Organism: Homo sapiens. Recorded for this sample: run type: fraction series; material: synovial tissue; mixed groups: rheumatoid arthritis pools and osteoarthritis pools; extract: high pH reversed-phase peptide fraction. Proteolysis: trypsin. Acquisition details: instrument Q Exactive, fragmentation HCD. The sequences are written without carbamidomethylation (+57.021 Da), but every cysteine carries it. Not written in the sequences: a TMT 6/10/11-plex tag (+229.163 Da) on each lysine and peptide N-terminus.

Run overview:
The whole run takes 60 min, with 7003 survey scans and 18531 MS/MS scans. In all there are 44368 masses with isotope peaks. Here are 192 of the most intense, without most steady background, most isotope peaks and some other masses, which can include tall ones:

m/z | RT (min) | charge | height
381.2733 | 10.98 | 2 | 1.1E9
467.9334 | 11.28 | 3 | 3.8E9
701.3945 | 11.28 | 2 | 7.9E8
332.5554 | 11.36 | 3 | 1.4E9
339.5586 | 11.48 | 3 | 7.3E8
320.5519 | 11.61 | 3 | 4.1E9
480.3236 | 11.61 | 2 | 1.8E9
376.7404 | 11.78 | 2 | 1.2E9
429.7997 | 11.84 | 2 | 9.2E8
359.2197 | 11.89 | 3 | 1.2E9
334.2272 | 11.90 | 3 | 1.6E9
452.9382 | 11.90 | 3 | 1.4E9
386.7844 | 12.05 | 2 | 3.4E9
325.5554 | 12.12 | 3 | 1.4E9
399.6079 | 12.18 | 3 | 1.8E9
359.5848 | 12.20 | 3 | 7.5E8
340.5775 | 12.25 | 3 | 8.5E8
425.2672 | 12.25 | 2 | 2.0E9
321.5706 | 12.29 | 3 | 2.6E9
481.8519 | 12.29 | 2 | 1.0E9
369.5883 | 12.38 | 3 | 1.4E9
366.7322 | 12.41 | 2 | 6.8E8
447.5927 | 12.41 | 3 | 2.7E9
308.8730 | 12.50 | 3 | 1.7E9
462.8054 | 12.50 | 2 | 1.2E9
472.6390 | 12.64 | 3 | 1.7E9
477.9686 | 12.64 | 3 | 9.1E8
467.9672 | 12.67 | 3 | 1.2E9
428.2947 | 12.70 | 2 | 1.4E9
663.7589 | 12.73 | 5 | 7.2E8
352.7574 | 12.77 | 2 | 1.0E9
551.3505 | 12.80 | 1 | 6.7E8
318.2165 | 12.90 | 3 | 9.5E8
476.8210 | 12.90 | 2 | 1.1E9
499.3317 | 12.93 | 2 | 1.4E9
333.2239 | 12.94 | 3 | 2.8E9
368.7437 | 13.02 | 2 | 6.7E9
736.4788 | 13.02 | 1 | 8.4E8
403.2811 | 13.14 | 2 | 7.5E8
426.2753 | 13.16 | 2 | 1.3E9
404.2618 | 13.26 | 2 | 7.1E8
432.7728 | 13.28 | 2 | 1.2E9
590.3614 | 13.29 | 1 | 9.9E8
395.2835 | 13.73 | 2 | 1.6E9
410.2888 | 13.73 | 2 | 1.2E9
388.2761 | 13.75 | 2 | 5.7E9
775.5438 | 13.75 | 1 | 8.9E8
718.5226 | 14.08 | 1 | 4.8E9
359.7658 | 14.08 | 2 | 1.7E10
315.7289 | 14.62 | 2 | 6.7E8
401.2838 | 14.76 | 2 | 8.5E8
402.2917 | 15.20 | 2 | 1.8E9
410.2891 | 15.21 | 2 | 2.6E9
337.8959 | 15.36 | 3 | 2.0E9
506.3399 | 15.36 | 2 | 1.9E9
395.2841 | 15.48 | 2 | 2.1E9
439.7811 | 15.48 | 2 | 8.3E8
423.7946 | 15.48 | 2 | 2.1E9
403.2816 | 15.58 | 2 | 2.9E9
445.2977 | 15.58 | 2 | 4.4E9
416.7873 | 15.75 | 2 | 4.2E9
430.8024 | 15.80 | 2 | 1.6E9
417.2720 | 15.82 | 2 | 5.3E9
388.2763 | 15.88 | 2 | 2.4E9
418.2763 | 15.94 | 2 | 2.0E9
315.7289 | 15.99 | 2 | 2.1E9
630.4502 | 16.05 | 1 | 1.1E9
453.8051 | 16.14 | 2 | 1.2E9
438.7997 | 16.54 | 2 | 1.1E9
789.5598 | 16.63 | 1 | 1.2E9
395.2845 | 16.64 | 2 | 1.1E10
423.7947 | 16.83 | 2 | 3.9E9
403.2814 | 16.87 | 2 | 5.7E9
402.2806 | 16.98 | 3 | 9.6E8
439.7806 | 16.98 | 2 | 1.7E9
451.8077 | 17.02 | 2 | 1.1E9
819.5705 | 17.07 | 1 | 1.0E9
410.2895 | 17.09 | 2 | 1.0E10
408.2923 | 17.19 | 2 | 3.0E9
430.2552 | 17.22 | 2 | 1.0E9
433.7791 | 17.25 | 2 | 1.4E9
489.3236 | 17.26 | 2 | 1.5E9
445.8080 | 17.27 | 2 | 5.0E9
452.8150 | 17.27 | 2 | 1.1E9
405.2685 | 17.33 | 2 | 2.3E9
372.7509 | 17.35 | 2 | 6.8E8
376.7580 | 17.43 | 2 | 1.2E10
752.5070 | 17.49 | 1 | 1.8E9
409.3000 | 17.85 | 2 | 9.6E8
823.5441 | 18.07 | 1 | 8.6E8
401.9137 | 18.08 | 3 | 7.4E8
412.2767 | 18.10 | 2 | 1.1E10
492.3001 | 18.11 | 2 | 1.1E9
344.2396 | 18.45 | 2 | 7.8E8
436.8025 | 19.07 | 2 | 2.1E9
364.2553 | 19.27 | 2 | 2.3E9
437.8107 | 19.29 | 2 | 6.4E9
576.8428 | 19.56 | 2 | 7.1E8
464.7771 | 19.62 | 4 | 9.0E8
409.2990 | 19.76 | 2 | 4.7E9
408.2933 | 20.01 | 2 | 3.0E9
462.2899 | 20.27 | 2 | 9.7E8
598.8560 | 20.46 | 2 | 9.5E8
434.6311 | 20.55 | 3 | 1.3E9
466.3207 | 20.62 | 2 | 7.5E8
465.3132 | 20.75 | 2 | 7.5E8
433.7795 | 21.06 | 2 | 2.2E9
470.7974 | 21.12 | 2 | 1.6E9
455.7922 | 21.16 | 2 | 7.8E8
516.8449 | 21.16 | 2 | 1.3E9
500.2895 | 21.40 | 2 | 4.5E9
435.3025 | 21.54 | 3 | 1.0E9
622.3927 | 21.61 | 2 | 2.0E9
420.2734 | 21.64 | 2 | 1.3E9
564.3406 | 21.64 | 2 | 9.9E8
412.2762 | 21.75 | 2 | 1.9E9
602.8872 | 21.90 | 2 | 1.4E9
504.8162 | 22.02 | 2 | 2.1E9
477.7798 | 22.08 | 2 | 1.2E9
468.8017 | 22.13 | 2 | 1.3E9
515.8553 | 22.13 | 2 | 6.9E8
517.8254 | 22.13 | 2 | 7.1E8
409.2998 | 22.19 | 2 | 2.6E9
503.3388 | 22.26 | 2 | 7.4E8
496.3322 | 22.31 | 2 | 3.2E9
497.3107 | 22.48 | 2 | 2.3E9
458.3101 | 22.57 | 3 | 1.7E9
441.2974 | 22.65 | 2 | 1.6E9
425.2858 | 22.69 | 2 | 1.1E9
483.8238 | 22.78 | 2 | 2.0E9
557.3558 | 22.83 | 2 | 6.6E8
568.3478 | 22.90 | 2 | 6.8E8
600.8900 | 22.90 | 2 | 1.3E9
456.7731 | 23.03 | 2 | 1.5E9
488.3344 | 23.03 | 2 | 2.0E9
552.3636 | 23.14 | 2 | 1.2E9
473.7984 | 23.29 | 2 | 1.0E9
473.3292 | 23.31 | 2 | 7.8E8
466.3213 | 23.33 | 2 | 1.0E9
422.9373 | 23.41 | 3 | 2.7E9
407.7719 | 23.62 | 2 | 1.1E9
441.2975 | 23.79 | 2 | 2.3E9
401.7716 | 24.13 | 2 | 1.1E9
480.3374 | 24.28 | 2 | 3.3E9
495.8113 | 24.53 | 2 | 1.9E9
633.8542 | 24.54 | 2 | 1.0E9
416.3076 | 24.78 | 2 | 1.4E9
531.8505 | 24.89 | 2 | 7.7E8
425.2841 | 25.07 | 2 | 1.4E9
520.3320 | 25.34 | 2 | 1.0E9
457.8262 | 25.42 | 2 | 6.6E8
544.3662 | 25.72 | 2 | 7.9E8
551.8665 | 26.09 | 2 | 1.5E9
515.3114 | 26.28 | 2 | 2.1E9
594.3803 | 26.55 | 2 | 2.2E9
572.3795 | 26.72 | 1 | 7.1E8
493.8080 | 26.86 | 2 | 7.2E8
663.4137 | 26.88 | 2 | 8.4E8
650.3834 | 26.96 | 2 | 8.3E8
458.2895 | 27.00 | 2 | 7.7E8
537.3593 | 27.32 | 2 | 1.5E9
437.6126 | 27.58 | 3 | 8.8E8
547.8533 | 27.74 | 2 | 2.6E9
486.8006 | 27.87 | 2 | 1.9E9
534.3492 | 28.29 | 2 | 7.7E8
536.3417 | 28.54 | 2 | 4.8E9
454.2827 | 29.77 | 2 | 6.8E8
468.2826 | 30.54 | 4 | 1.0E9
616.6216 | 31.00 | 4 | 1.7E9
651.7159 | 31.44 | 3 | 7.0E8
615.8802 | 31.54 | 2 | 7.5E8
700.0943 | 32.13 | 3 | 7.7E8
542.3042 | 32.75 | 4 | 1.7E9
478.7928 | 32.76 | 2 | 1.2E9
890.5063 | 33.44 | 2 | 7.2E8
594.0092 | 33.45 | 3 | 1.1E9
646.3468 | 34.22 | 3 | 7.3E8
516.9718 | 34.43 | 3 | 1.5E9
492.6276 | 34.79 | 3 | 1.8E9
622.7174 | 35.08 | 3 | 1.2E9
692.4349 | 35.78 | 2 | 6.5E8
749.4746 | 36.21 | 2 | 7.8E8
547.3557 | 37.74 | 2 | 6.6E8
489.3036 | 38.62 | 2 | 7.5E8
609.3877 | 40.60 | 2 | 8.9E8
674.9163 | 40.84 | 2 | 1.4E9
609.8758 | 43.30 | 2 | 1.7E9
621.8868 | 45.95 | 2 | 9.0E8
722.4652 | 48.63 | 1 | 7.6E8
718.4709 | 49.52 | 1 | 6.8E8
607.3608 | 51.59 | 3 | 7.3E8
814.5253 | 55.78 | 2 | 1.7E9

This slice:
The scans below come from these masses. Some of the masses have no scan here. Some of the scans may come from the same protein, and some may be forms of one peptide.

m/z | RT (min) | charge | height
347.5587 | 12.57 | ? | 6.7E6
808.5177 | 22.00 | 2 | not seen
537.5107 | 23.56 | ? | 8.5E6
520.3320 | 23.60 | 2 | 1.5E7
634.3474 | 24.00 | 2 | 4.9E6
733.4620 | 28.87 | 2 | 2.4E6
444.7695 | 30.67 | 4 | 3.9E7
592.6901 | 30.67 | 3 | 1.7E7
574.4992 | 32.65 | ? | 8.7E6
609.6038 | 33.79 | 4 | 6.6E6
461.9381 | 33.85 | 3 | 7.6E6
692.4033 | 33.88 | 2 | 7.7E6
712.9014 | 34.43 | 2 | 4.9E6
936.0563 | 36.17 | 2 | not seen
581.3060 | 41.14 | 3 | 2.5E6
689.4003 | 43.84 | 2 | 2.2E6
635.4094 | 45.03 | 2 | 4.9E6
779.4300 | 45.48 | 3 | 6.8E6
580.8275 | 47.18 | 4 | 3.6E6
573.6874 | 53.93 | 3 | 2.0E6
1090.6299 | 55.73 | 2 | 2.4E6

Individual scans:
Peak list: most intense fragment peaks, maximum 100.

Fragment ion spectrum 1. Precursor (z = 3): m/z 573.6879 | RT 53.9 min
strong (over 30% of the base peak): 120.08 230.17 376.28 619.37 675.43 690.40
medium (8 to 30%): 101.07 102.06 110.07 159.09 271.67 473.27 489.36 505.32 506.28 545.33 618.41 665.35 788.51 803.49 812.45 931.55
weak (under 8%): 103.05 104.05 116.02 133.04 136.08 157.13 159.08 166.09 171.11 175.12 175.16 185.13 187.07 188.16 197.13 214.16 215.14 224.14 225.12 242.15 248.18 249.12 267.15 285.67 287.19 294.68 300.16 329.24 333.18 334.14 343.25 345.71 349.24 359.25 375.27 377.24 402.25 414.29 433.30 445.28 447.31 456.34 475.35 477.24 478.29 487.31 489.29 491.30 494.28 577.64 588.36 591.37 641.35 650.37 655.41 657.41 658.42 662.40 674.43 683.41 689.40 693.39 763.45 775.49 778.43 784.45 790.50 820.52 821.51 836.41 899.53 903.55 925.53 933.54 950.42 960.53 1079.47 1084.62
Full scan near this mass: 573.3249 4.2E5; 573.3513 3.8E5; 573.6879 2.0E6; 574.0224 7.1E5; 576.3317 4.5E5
Sequences that fit:
1. FELALQLGELK, almost certain
Source protein: Coatomer subunit beta' (COPB2, P35606)
What each peak is: 101.07 Q immonium, 102.06 E immonium, 120.08 F immonium, 157.13 int. LA-CO, 171.11 int. LG, 185.13 int. LA, 187.07 int. GE, 214.16 int. LQ-CO, 230.17 tag ion, 242.15 int. LQ, 300.16 int. LGE, 349.24 a1+, 359.25 y1-NH3+, 376.28 y1+, 377.24 b1+, 478.29 a2+, 489.36 y2+, 506.28 b2+, 591.37 a3+, 618.41 y3+, 619.37 b3+, 657.41 y4-H2O+, 662.40 a4+, 675.43 y4+, 690.40 b4+, 775.49 a5+, 788.51 y5+, 803.49 b5+, 899.53 y6-NH3+, 903.55 a6+, 931.55 b6+, 1084.62 b8-NH3+

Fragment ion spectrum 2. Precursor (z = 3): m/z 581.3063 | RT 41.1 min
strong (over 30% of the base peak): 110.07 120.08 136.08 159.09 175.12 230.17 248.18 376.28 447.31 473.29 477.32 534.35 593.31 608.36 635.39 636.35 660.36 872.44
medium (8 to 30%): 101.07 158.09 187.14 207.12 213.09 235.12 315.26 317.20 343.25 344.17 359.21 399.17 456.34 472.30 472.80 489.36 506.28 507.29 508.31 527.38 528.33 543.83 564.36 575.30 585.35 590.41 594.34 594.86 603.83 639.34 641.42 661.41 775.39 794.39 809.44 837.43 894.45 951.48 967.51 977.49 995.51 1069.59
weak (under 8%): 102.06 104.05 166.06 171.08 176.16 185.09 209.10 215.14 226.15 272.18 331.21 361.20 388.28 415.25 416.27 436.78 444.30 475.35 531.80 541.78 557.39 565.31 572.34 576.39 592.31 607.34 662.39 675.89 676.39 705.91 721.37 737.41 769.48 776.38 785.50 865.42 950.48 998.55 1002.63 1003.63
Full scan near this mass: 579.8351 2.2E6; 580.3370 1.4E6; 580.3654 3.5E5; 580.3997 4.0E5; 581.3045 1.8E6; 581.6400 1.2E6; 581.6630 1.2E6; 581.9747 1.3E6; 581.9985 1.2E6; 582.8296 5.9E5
Sequences that fit:
1. SVGYPHPDWIWR, almost certain
Source protein: Neuroplastin (NPTN, Q9Y639)
What each peak is: 110.07 H immonium, 136.08 Y immonium, 158.09 y1-NH3+, 159.09 W immonium, 175.12 y1+, 230.17 tag ion, 317.20 b1+, 344.17 y2-NH3+, 361.20 y2+, 399.17 int. PDW, 416.27 b2+, 473.29 b3+, 541.78 b8++, 575.30 precursor-H2O+++, 608.36 a4+, 636.35 b4+, 660.36 y4+, 775.39 y5+, 872.44 y6+

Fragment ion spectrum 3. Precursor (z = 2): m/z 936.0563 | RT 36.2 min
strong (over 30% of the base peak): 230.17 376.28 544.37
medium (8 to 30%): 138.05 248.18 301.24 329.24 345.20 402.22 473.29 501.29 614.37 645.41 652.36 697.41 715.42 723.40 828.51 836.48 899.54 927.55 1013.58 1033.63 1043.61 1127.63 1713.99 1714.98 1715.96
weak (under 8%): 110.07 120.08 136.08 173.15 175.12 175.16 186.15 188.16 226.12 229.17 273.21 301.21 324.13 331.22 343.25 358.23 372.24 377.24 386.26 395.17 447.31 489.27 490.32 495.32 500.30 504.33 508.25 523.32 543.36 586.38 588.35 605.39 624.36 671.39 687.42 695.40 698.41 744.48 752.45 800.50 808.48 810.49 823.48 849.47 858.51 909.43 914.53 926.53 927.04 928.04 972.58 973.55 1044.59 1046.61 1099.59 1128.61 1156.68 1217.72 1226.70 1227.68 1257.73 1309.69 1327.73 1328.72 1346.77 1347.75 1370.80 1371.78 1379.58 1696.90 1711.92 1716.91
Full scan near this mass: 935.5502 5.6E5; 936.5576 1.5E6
Sequences that fit:
1. DGVLTLANNVTPAK, almost certain
Source protein: Microtubule-associated protein 4 (MAP4, P27816)
What each peak is: 230.17 tag ion, 345.20 b1+, 376.28 y1+, 402.22 b2+, 447.31 y2+, 473.29 a3+, 501.29 b3+, 544.37 y3+, 586.38 a4+, 614.37 b4+, 645.41 y4+, 687.42 a5+, 697.41 b5-H2O+, 715.42 b5+, 744.48 y5+, 800.50 a6+, 810.49 b6-H2O+, 828.51 b6+, 858.51 y6+, 899.54 b7+, 927.04 precursor-H2O++, 927.55 precursor-NH3++, 972.58 y7+, 1013.58 b8+, 1043.61 y8+, 1127.63 b9+, 1156.68 y9+, 1226.70 b10+, 1257.73 y10+, 1327.73 b11+

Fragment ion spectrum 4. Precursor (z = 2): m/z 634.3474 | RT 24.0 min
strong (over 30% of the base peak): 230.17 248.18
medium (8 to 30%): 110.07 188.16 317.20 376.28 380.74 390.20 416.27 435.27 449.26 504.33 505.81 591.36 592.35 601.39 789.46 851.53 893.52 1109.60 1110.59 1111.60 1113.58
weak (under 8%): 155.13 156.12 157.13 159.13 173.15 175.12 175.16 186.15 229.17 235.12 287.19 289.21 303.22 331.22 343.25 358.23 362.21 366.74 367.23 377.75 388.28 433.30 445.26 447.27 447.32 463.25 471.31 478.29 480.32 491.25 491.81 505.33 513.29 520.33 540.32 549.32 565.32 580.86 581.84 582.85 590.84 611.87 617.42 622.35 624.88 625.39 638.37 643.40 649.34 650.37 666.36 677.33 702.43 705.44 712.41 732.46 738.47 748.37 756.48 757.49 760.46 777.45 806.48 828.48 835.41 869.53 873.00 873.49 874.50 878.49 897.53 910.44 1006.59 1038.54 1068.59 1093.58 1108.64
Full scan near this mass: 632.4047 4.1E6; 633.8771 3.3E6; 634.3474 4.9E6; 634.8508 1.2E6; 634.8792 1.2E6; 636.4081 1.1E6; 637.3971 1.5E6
Sequences that fit:
1. CTWASGK, almost certain
Source protein: Intermembrane lipid transfer protein VPS13C (VPS13C, Q709C8)
What each peak is: 230.17 tag ion, 362.21 a1+, 376.28 y1+, 390.20 b1+, 416.27 y2-NH3+, 433.30 y2+, 463.25 a2+, 491.25 b2+, 520.33 y3+, 591.36 y4+, 649.34 a3+, 677.33 b3+, 748.37 b4+, 777.45 y5+, 835.41 b5+, 878.49 y6+

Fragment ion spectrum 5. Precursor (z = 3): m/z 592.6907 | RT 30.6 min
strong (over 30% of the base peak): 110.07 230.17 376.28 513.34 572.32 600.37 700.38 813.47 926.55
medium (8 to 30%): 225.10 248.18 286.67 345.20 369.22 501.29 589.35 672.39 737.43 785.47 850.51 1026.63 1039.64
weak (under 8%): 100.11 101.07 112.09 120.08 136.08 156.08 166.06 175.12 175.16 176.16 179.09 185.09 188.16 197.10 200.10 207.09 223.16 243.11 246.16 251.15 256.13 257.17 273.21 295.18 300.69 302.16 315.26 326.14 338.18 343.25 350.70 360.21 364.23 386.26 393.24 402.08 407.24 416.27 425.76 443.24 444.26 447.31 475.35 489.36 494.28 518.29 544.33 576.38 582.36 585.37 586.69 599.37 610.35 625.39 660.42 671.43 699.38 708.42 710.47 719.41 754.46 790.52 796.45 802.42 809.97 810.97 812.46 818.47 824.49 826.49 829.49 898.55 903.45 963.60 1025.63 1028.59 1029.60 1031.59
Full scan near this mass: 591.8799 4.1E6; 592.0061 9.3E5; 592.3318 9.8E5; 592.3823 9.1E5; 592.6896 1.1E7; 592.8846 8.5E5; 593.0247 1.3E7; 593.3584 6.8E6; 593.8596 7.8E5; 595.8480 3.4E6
Sequences that fit:
1. DVGAQILLHSHK, almost certain
Source protein: Cytosolic non-specific dipeptidase (CNDP2, Q96KP4)
What each peak is: 101.07 Q immonium, 110.07 H immonium, 197.10 int. HS-CO, 200.10 int. AQ, 207.09 int. HS-H2O, 223.16 int. LH-CO, 225.10 int. HS, 230.17 tag ion, 251.15 int. LH, 257.17 y2++, 300.69 y3++, 338.18 int. LHS, 345.20 b1+, 360.21 y4-H2O++, 364.23 int. LLH, 369.22 y4++, 376.28 y1+, 416.27 a2+, 425.76 y5++, 444.26 b2+, 501.29 b3+, 513.34 y2+, 544.33 a4+, 572.32 b4+, 582.36 y3-H2O+, 586.69 precursor-H2O+++, 600.37 y3+, 672.39 a5+, 700.38 b5+, 719.41 y4-H2O+, 737.43 y4+, 785.47 a6+, 813.47 b6+, 850.51 y5+, 898.55 a7+, 926.55 b7+, 963.60 y6+, 1039.64 b8+

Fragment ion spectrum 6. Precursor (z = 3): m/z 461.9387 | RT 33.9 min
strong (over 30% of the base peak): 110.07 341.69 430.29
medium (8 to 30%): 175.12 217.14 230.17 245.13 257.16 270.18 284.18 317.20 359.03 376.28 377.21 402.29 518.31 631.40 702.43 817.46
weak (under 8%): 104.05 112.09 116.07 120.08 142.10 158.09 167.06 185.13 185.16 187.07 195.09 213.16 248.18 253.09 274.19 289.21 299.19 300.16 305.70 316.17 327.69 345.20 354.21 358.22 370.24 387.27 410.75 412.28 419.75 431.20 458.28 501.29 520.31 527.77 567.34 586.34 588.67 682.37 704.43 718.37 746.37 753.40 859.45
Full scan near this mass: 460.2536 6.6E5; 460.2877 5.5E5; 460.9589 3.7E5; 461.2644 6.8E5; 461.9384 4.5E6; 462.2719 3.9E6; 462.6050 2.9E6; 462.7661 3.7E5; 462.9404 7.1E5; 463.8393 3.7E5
Sequences that fit:
1. SLHDAIMIVR, almost certain
Source protein: T-complex protein 1 subunit eta (CCT7, Q99832)
What each peak is: 104.05 M immonium, 110.07 H immonium, 112.09 R-NH3 immonium, 158.09 y1-NH3+, 175.12 y1+, 185.13 int. AI, 185.16 int. IV-CO, 187.07 int. DA, 213.16 int. IV, 217.14 int. IM-CO, 230.17 tag ion, 245.13 int. IM, 253.09 int. HD, 257.16 y2-NH3+, 274.19 y2+, 284.18 b3++, 289.21 a1+, 300.16 int. DAI, 316.17 int. AIM, 317.20 b1+, 341.69 b4++, 358.22 int. IMI, 370.24 y3-NH3+, 377.21 b5++, 387.27 y3+, 402.29 a2+, 412.28 b2-H2O+, 430.29 b2+, 431.20 int. DAIM, 501.29 y4-NH3+, 518.31 y4+, 567.34 b3+, 631.40 y5+, 682.37 b4+, 702.43 y6+, 817.46 y7+

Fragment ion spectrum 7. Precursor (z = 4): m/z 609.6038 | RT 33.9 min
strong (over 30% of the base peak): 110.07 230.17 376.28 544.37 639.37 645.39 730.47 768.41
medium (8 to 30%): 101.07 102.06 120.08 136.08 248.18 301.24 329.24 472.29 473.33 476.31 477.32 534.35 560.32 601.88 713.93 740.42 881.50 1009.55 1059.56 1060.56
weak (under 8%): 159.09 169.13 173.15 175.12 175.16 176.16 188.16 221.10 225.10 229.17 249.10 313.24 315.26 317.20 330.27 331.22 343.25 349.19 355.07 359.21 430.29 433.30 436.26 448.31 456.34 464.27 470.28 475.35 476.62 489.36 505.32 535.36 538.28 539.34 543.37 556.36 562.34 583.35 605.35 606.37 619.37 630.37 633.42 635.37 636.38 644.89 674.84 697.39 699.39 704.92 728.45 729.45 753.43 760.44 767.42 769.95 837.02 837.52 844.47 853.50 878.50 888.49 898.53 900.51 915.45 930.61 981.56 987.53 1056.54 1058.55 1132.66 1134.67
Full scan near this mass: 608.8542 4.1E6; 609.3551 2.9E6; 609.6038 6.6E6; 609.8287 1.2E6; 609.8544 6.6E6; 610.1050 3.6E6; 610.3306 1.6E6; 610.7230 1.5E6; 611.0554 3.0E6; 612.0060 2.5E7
Sequences that fit:
1. VFYELQHSDKPVGTK, almost certain
Source protein: Ubiquitin carboxyl-terminal hydrolase 7 (USP7, Q93009)
What each peak is: 101.07 Q immonium, 102.06 E immonium, 110.07 H immonium, 120.08 F immonium, 136.08 Y immonium, 225.10 int. HS, 230.17 tag ion, 301.24 a1+, 329.24 b1+, 376.28 y1+, 448.31 a2+, 476.31 b2+, 534.35 y3+, 535.36 y6-H2O++, 544.37 y6++, 560.32 int. SDK, 601.88 y7++, 605.35 precursor-NH3++++, 633.42 y4+, 636.38 y8-H2O++, 639.37 b3+, 645.39 y8++, 674.84 b9++, 704.92 y9-H2O++, 713.93 y9++, 730.47 y5+, 740.42 a4+, 768.41 b4+, 844.47 b10-H2O++, 853.50 a5+, 881.50 b5+, 981.56 a6+, 1009.55 b6+

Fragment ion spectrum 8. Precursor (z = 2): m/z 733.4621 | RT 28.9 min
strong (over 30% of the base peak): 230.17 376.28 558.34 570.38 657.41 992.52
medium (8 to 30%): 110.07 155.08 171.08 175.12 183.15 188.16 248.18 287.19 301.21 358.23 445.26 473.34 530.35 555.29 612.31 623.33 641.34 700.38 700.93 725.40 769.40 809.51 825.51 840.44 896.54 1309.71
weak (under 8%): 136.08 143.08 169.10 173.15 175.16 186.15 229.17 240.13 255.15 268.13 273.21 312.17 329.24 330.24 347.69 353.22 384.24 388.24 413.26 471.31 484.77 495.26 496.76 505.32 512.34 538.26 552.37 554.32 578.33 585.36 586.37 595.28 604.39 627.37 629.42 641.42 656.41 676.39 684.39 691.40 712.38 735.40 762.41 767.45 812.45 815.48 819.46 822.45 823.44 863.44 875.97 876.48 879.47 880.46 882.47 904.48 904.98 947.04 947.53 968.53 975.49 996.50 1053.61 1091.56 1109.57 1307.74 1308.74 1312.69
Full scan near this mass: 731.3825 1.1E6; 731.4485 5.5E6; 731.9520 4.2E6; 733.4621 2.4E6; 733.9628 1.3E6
Sequences that fit:
1. ASGLVPAAPPK, almost certain
Source protein: Microtubule-associated protein 4 (MAP4, P27816)
What each peak is: 230.17 tag ion, 240.13 int. PAA, 273.21 a1+, 301.21 b1+, 376.28 y1+, 388.24 b2+, 445.26 b3+, 473.34 y2+, 530.35 a4+, 552.37 y3-H2O+, 558.34 b4+, 570.38 y3+, 629.42 a5+, 641.42 y4+, 657.41 b5+, 809.51 y6+, 825.51 b7+, 896.54 b8+

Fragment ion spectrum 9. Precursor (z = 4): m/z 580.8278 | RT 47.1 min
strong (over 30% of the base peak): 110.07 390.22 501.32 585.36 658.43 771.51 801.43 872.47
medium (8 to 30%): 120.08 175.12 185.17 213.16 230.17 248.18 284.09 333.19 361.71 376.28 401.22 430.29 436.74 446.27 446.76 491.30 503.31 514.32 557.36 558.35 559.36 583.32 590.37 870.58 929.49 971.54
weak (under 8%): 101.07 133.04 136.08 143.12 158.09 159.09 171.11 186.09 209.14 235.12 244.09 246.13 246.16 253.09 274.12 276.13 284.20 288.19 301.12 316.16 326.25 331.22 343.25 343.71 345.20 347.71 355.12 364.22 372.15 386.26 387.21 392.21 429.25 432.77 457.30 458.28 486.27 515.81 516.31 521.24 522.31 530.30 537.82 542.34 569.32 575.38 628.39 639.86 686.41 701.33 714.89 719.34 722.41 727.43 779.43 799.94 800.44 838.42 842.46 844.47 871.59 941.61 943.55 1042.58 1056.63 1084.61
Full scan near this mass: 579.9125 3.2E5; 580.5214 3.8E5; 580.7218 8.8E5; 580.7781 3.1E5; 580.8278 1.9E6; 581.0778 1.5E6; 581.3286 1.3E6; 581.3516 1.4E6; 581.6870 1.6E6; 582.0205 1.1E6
Sequences that fit:
1. GVAGAHGLLCLLSDHVDK, almost certain
Source protein: Glyoxylate reductase/hydroxypyruvate reductase (GRHPR, Q9UBQ7)
What each peak is: 110.07 H immonium, 133.04 C(cam) immonium, 230.17 tag ion, 246.16 y2++, 284.20 int. GLL, 361.71 b6++, 364.22 y4++, 376.28 y1+, 386.26 b2+, 387.21 int. LLC, 390.22 b7++, 446.76 b8++, 457.30 b3+, 491.30 y2+, 503.31 b9++, 514.32 b4+, 557.36 a5+, 569.32 y8-H2O++, 583.32 b10++, 585.36 b5+, 590.37 y3+, 639.86 b11++, 714.89 y10++, 722.41 b6+, 727.43 y4+, 779.43 b7+, 799.94 y12++, 800.44 y12++ isotope, 842.46 y5+, 929.49 y6+, 1042.58 y7+

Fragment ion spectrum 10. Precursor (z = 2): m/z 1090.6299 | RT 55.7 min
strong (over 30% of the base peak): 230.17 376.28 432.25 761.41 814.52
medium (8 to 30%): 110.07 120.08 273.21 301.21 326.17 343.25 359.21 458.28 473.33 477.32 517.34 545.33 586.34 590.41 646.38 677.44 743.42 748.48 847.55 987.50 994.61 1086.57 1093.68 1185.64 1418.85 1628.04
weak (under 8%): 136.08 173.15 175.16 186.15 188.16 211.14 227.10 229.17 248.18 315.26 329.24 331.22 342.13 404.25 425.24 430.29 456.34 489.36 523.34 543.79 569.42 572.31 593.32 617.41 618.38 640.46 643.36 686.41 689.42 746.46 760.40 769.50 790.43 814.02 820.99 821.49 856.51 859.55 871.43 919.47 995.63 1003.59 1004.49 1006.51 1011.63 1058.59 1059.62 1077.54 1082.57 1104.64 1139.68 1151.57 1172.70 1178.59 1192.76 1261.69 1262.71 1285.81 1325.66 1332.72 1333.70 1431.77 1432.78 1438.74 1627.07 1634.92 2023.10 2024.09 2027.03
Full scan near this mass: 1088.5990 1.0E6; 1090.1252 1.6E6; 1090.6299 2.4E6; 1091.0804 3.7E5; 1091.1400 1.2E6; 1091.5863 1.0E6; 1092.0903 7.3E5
Sequences that fit:
1. AMITDPEVVFVASLTK with an M+1 precursor, almost certain
Source protein: Intermembrane lipid transfer protein VPS13C (VPS13C, Q709C8)
What each peak is: 120.08 F immonium, 227.10 int. PE, 230.17 tag ion, 273.21 a1+, 301.21 b1+, 326.17 int. PEV, 342.13 int. DPE, 376.28 y1+, 404.25 a2+, 425.24 int. PEVV, 432.25 b2+, 477.32 y2+, 517.34 a3+, 545.33 b3+, 572.31 int. PEVVF, 590.41 y3+, 618.38 a4+, 646.38 b4+, 677.44 y4+, 748.48 y5+, 761.41 b5+, 847.55 y6+, 987.50 b7+, 994.61 y7+, 1086.57 b8+, 1093.68 y8+, 1185.64 b9+, 1192.76 y9+, 1332.72 b10+, 1418.85 y11+, 1431.77 b11+, 1432.78 b11+ isotope, 1634.92 y13+

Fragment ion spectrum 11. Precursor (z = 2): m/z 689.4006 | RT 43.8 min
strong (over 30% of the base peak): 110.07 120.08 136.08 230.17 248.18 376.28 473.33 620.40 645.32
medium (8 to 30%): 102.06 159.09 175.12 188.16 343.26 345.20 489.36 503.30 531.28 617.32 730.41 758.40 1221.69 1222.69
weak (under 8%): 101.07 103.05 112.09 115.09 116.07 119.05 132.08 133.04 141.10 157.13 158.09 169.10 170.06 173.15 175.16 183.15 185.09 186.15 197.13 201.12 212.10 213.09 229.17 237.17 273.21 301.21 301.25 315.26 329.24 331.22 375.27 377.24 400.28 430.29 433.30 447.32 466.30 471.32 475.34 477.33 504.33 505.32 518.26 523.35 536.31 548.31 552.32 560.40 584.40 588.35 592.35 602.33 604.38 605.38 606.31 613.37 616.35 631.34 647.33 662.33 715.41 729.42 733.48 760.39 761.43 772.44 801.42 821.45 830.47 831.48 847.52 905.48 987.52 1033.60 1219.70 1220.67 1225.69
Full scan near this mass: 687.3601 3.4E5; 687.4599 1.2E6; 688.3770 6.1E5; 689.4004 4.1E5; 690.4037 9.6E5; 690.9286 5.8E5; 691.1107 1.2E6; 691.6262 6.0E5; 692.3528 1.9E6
Sequences that fit:
1. DWNIPFK, almost certain
Source protein: MKI67 FHA domain-interacting nucleolar phosphoprotein (NIFK, Q9BYG3)
What each peak is: 120.08 F immonium, 159.09 W immonium, 230.17 tag ion, 345.20 b1+, 376.28 y1+, 523.35 y2+, 531.28 b2+, 617.32 a3+, 620.40 y3+, 645.32 b3+, 730.41 a4+, 733.48 y4+, 758.40 b4+, 847.52 y5+, 1033.60 y6+

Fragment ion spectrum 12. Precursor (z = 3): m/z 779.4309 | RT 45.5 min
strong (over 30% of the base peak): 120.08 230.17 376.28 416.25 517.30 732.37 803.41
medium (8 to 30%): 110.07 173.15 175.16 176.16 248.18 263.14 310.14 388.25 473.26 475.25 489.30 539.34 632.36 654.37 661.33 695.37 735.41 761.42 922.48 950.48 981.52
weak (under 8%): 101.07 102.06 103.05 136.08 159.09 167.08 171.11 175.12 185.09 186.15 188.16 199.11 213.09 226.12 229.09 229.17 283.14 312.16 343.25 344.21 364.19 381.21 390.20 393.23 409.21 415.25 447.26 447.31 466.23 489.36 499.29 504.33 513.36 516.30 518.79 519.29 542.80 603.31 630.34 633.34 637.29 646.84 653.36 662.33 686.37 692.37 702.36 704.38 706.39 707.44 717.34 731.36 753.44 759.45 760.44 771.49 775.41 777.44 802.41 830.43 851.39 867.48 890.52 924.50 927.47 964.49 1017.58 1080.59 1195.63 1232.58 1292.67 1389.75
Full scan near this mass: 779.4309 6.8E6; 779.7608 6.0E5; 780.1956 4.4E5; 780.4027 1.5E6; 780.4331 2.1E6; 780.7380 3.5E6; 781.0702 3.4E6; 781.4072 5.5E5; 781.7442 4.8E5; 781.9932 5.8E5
Sequences that fit:
1. YPSLSLHGIEGAFSGSGAK, about even
Source protein: Cytosolic non-specific dipeptidase (CNDP2, Q96KP4), if the peptide is right
What each peak is: 102.06 E immonium, 110.07 H immonium, 120.08 F immonium, 136.08 Y immonium, 230.17 tag ion, 376.28 y1+, 393.23 b1+, 447.31 y2+, 504.33 y3+, 542.80 b8++, 646.84 y12-NH3++, 692.37 b11++, 777.44 b5+, 890.52 b6+, 1292.67 y12-NH3+

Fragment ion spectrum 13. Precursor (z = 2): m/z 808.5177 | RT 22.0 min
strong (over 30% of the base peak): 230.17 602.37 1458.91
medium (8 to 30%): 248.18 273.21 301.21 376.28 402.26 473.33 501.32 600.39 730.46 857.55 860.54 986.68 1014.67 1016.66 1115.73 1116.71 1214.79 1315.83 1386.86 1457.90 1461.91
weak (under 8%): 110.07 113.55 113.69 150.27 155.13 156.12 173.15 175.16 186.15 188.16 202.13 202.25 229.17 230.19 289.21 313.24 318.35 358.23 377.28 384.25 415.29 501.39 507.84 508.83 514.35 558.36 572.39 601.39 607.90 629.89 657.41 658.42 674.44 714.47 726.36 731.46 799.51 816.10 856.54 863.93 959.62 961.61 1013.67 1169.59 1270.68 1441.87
Sequences that fit:
1. ATVVGKPEK, highly likely
Source protein: Haloacid dehalogenase-like hydrolase domain-containing protein 2 (HDHD2, Q9H0R4)
What each peak is: 230.17 tag ion, 273.21 a1+, 301.21 b1+, 376.28 y1+, 384.25 b2-H2O+, 402.26 b2+, 415.29 int. GK, 473.33 a3+, 501.32 b3+, 507.84 b6++, 508.83 y5++, 514.35 int. VGK, 558.36 y6++, 600.39 b4+, 602.37 y3+, 607.90 y7++, 657.41 b5+, 658.42 y8++, 799.51 precursor-H2O++, 959.62 y4+, 986.68 a6+, 1014.67 b6+, 1016.66 y5+, 1115.73 y6+, 1214.79 y7+, 1315.83 y8+

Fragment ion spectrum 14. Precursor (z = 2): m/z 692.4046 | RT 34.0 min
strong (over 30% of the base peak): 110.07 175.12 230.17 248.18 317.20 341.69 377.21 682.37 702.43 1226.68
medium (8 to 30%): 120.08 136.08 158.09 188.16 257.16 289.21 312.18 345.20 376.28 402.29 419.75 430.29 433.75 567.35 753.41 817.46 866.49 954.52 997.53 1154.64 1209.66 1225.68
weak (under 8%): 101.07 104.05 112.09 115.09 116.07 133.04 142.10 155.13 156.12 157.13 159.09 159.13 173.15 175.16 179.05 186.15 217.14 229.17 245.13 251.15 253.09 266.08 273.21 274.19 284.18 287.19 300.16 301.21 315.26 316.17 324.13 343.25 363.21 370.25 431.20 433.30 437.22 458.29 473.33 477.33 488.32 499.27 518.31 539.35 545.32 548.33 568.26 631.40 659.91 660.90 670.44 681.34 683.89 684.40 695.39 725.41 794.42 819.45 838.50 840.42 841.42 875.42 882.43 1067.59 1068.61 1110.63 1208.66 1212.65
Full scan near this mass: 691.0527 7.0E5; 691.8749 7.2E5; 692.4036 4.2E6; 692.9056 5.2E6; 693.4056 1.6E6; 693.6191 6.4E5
The same neutral mass as scan 6, at another charge and at about the same time. Recurring here: that scan's b4+, b5++, y1+, y2+, y4+, y5+, y6+ and y7+.
Sequences that fit:
1. SLHDAIMIVR, almost certain
Source protein: T-complex protein 1 subunit eta (CCT7, Q99832)
What each peak is: 104.05 M immonium, 110.07 H immonium, 112.09 R-NH3 immonium, 158.09 y1-NH3+, 175.12 y1+, 217.14 int. IM-CO, 230.17 tag ion, 245.13 int. IM, 251.15 int. LH, 253.09 int. HD, 257.16 y2-NH3+, 274.19 y2+, 289.21 a1+, 300.16 int. DAI, 316.17 int. AIM, 317.20 b1+, 324.13 int. HDA, 370.25 y3-NH3+, 377.21 b5++, 402.29 a2+, 430.29 b2+, 431.20 int. DAIM, 433.75 b6++, 437.22 int. LHDA, 499.27 b7++, 518.31 y4+, 539.35 a3+, 567.35 b3+, 631.40 y5+, 682.37 b4+, 683.89 precursor-NH3++, 702.43 y6+, 725.41 a5+, 753.41 b5+, 817.46 y7+, 838.50 a6+, 866.49 b6+, 954.52 y8+, 997.53 b7+, 1110.63 b8+

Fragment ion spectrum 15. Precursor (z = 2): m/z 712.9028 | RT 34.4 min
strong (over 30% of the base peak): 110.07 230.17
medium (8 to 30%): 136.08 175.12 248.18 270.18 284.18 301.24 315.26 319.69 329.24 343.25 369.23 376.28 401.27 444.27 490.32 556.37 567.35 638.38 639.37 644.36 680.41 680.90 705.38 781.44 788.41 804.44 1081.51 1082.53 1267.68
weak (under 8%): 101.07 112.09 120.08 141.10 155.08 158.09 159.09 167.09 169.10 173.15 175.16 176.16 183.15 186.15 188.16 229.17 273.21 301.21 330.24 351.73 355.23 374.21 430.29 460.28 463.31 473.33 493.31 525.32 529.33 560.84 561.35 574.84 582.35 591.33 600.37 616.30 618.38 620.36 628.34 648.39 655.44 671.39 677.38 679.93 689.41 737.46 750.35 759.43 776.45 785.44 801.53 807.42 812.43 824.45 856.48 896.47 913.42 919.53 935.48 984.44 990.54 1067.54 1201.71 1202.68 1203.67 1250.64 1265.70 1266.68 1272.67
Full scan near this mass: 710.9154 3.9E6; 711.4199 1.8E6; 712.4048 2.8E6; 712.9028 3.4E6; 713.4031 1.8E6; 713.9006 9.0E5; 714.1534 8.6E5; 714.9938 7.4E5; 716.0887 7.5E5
Sequences that fit:
1. IWDYQNK, almost certain
Source protein: Coatomer subunit beta' (COPB2, P35606)
What each peak is: 101.07 Q immonium, 136.08 Y immonium, 159.09 W immonium, 230.17 tag ion, 315.26 a1+, 343.25 b1+, 376.28 y1+, 490.32 y2+, 529.33 b2+, 600.37 y3-H2O+, 618.38 y3+, 644.36 b3+, 781.44 y4+, 807.42 b4+, 896.47 y5+, 935.48 b5+, 1082.53 y6+

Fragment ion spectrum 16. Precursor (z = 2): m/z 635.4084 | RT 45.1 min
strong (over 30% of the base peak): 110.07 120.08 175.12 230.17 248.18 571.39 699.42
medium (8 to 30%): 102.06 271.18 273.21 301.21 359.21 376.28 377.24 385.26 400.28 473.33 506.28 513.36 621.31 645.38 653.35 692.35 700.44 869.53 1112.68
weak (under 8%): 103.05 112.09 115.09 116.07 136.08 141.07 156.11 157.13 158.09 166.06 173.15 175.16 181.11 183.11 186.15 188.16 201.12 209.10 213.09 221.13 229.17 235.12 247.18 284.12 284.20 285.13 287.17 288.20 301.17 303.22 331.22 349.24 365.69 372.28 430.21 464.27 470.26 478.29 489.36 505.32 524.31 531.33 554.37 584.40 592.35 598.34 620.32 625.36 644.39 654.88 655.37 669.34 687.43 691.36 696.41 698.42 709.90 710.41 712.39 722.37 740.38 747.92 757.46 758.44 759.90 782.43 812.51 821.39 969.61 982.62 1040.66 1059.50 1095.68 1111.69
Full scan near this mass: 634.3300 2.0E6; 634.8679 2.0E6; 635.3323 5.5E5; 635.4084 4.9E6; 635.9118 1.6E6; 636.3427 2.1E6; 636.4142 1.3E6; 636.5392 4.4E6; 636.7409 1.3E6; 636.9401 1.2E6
Sequences that fit:
1. AVIADLGLIR, almost certain
Source protein: Intermembrane lipid transfer protein VPS13C (VPS13C, Q709C8)
What each peak is: 112.09 R-NH3 immonium, 158.09 y1-NH3+, 175.12 y1+, 230.17 tag ion, 271.18 y2-NH3+, 273.21 a1+, 284.20 int. VIA, 288.20 y2+, 301.21 b1+, 372.28 a2+, 400.28 b2+, 513.36 b3+, 554.37 y5-NH3+, 571.39 y5+, 584.40 b4+, 699.42 b5+, 757.46 y7+, 812.51 b6+, 869.53 b7+, 969.61 y9+, 982.62 b8+

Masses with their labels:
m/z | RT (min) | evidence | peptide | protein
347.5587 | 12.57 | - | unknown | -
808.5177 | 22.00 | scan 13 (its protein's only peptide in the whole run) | ATVVGKPEK | HDHD2 (rests on one peptide)
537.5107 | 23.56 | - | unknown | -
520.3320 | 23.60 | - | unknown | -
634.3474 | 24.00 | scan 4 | CTWASGK | VPS13C
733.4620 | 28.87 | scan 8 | ASGLVPAAPPK | MAP4
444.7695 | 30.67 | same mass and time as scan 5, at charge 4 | DVGAQILLHSHK | CNDP2
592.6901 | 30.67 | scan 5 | DVGAQILLHSHK | CNDP2
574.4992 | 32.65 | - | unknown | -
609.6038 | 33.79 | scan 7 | VFYELQHSDKPVGTK | USP7
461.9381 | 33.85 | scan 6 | SLHDAIMIVR | CCT7
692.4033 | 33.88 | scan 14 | SLHDAIMIVR | CCT7
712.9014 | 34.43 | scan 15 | IWDYQNK | COPB2
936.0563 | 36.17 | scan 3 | DGVLTLANNVTPAK | MAP4
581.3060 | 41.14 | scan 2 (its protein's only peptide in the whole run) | SVGYPHPDWIWR | NPTN (rests on one peptide)
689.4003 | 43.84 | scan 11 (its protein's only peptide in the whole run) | DWNIPFK | NIFK (rests on one peptide)
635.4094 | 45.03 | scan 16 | AVIADLGLIR | VPS13C
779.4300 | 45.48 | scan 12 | YPSLSLHGIEGAFSGSGAK (uncertain) | CNDP2, if the peptide is right
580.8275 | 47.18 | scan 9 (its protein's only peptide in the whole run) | GVAGAHGLLCLLSDHVDK | GRHPR (rests on one peptide)
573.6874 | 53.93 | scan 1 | FELALQLGELK | COPB2
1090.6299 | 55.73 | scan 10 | AMITDPEVVFVASLTK with an M+1 precursor | VPS13C

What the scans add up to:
- Scans 1 and 15: 2 peptides of Coatomer subunit beta' (COPB2, P35606). These scans cover residues 213-219 and 645-655 of its 906 residues.
- Scans 3 and 8: 2 peptides of Microtubule-associated protein 4 (MAP4, P27816). These scans cover residues 561-574 and 744-754 of its 1152 residues.
- Scans 4, 10 and 16: 3 peptides of Intermembrane lipid transfer protein VPS13C (VPS13C, Q709C8). These scans cover residues 1776-1785, 2107-2122 and 2184-2190 of its 3753 residues.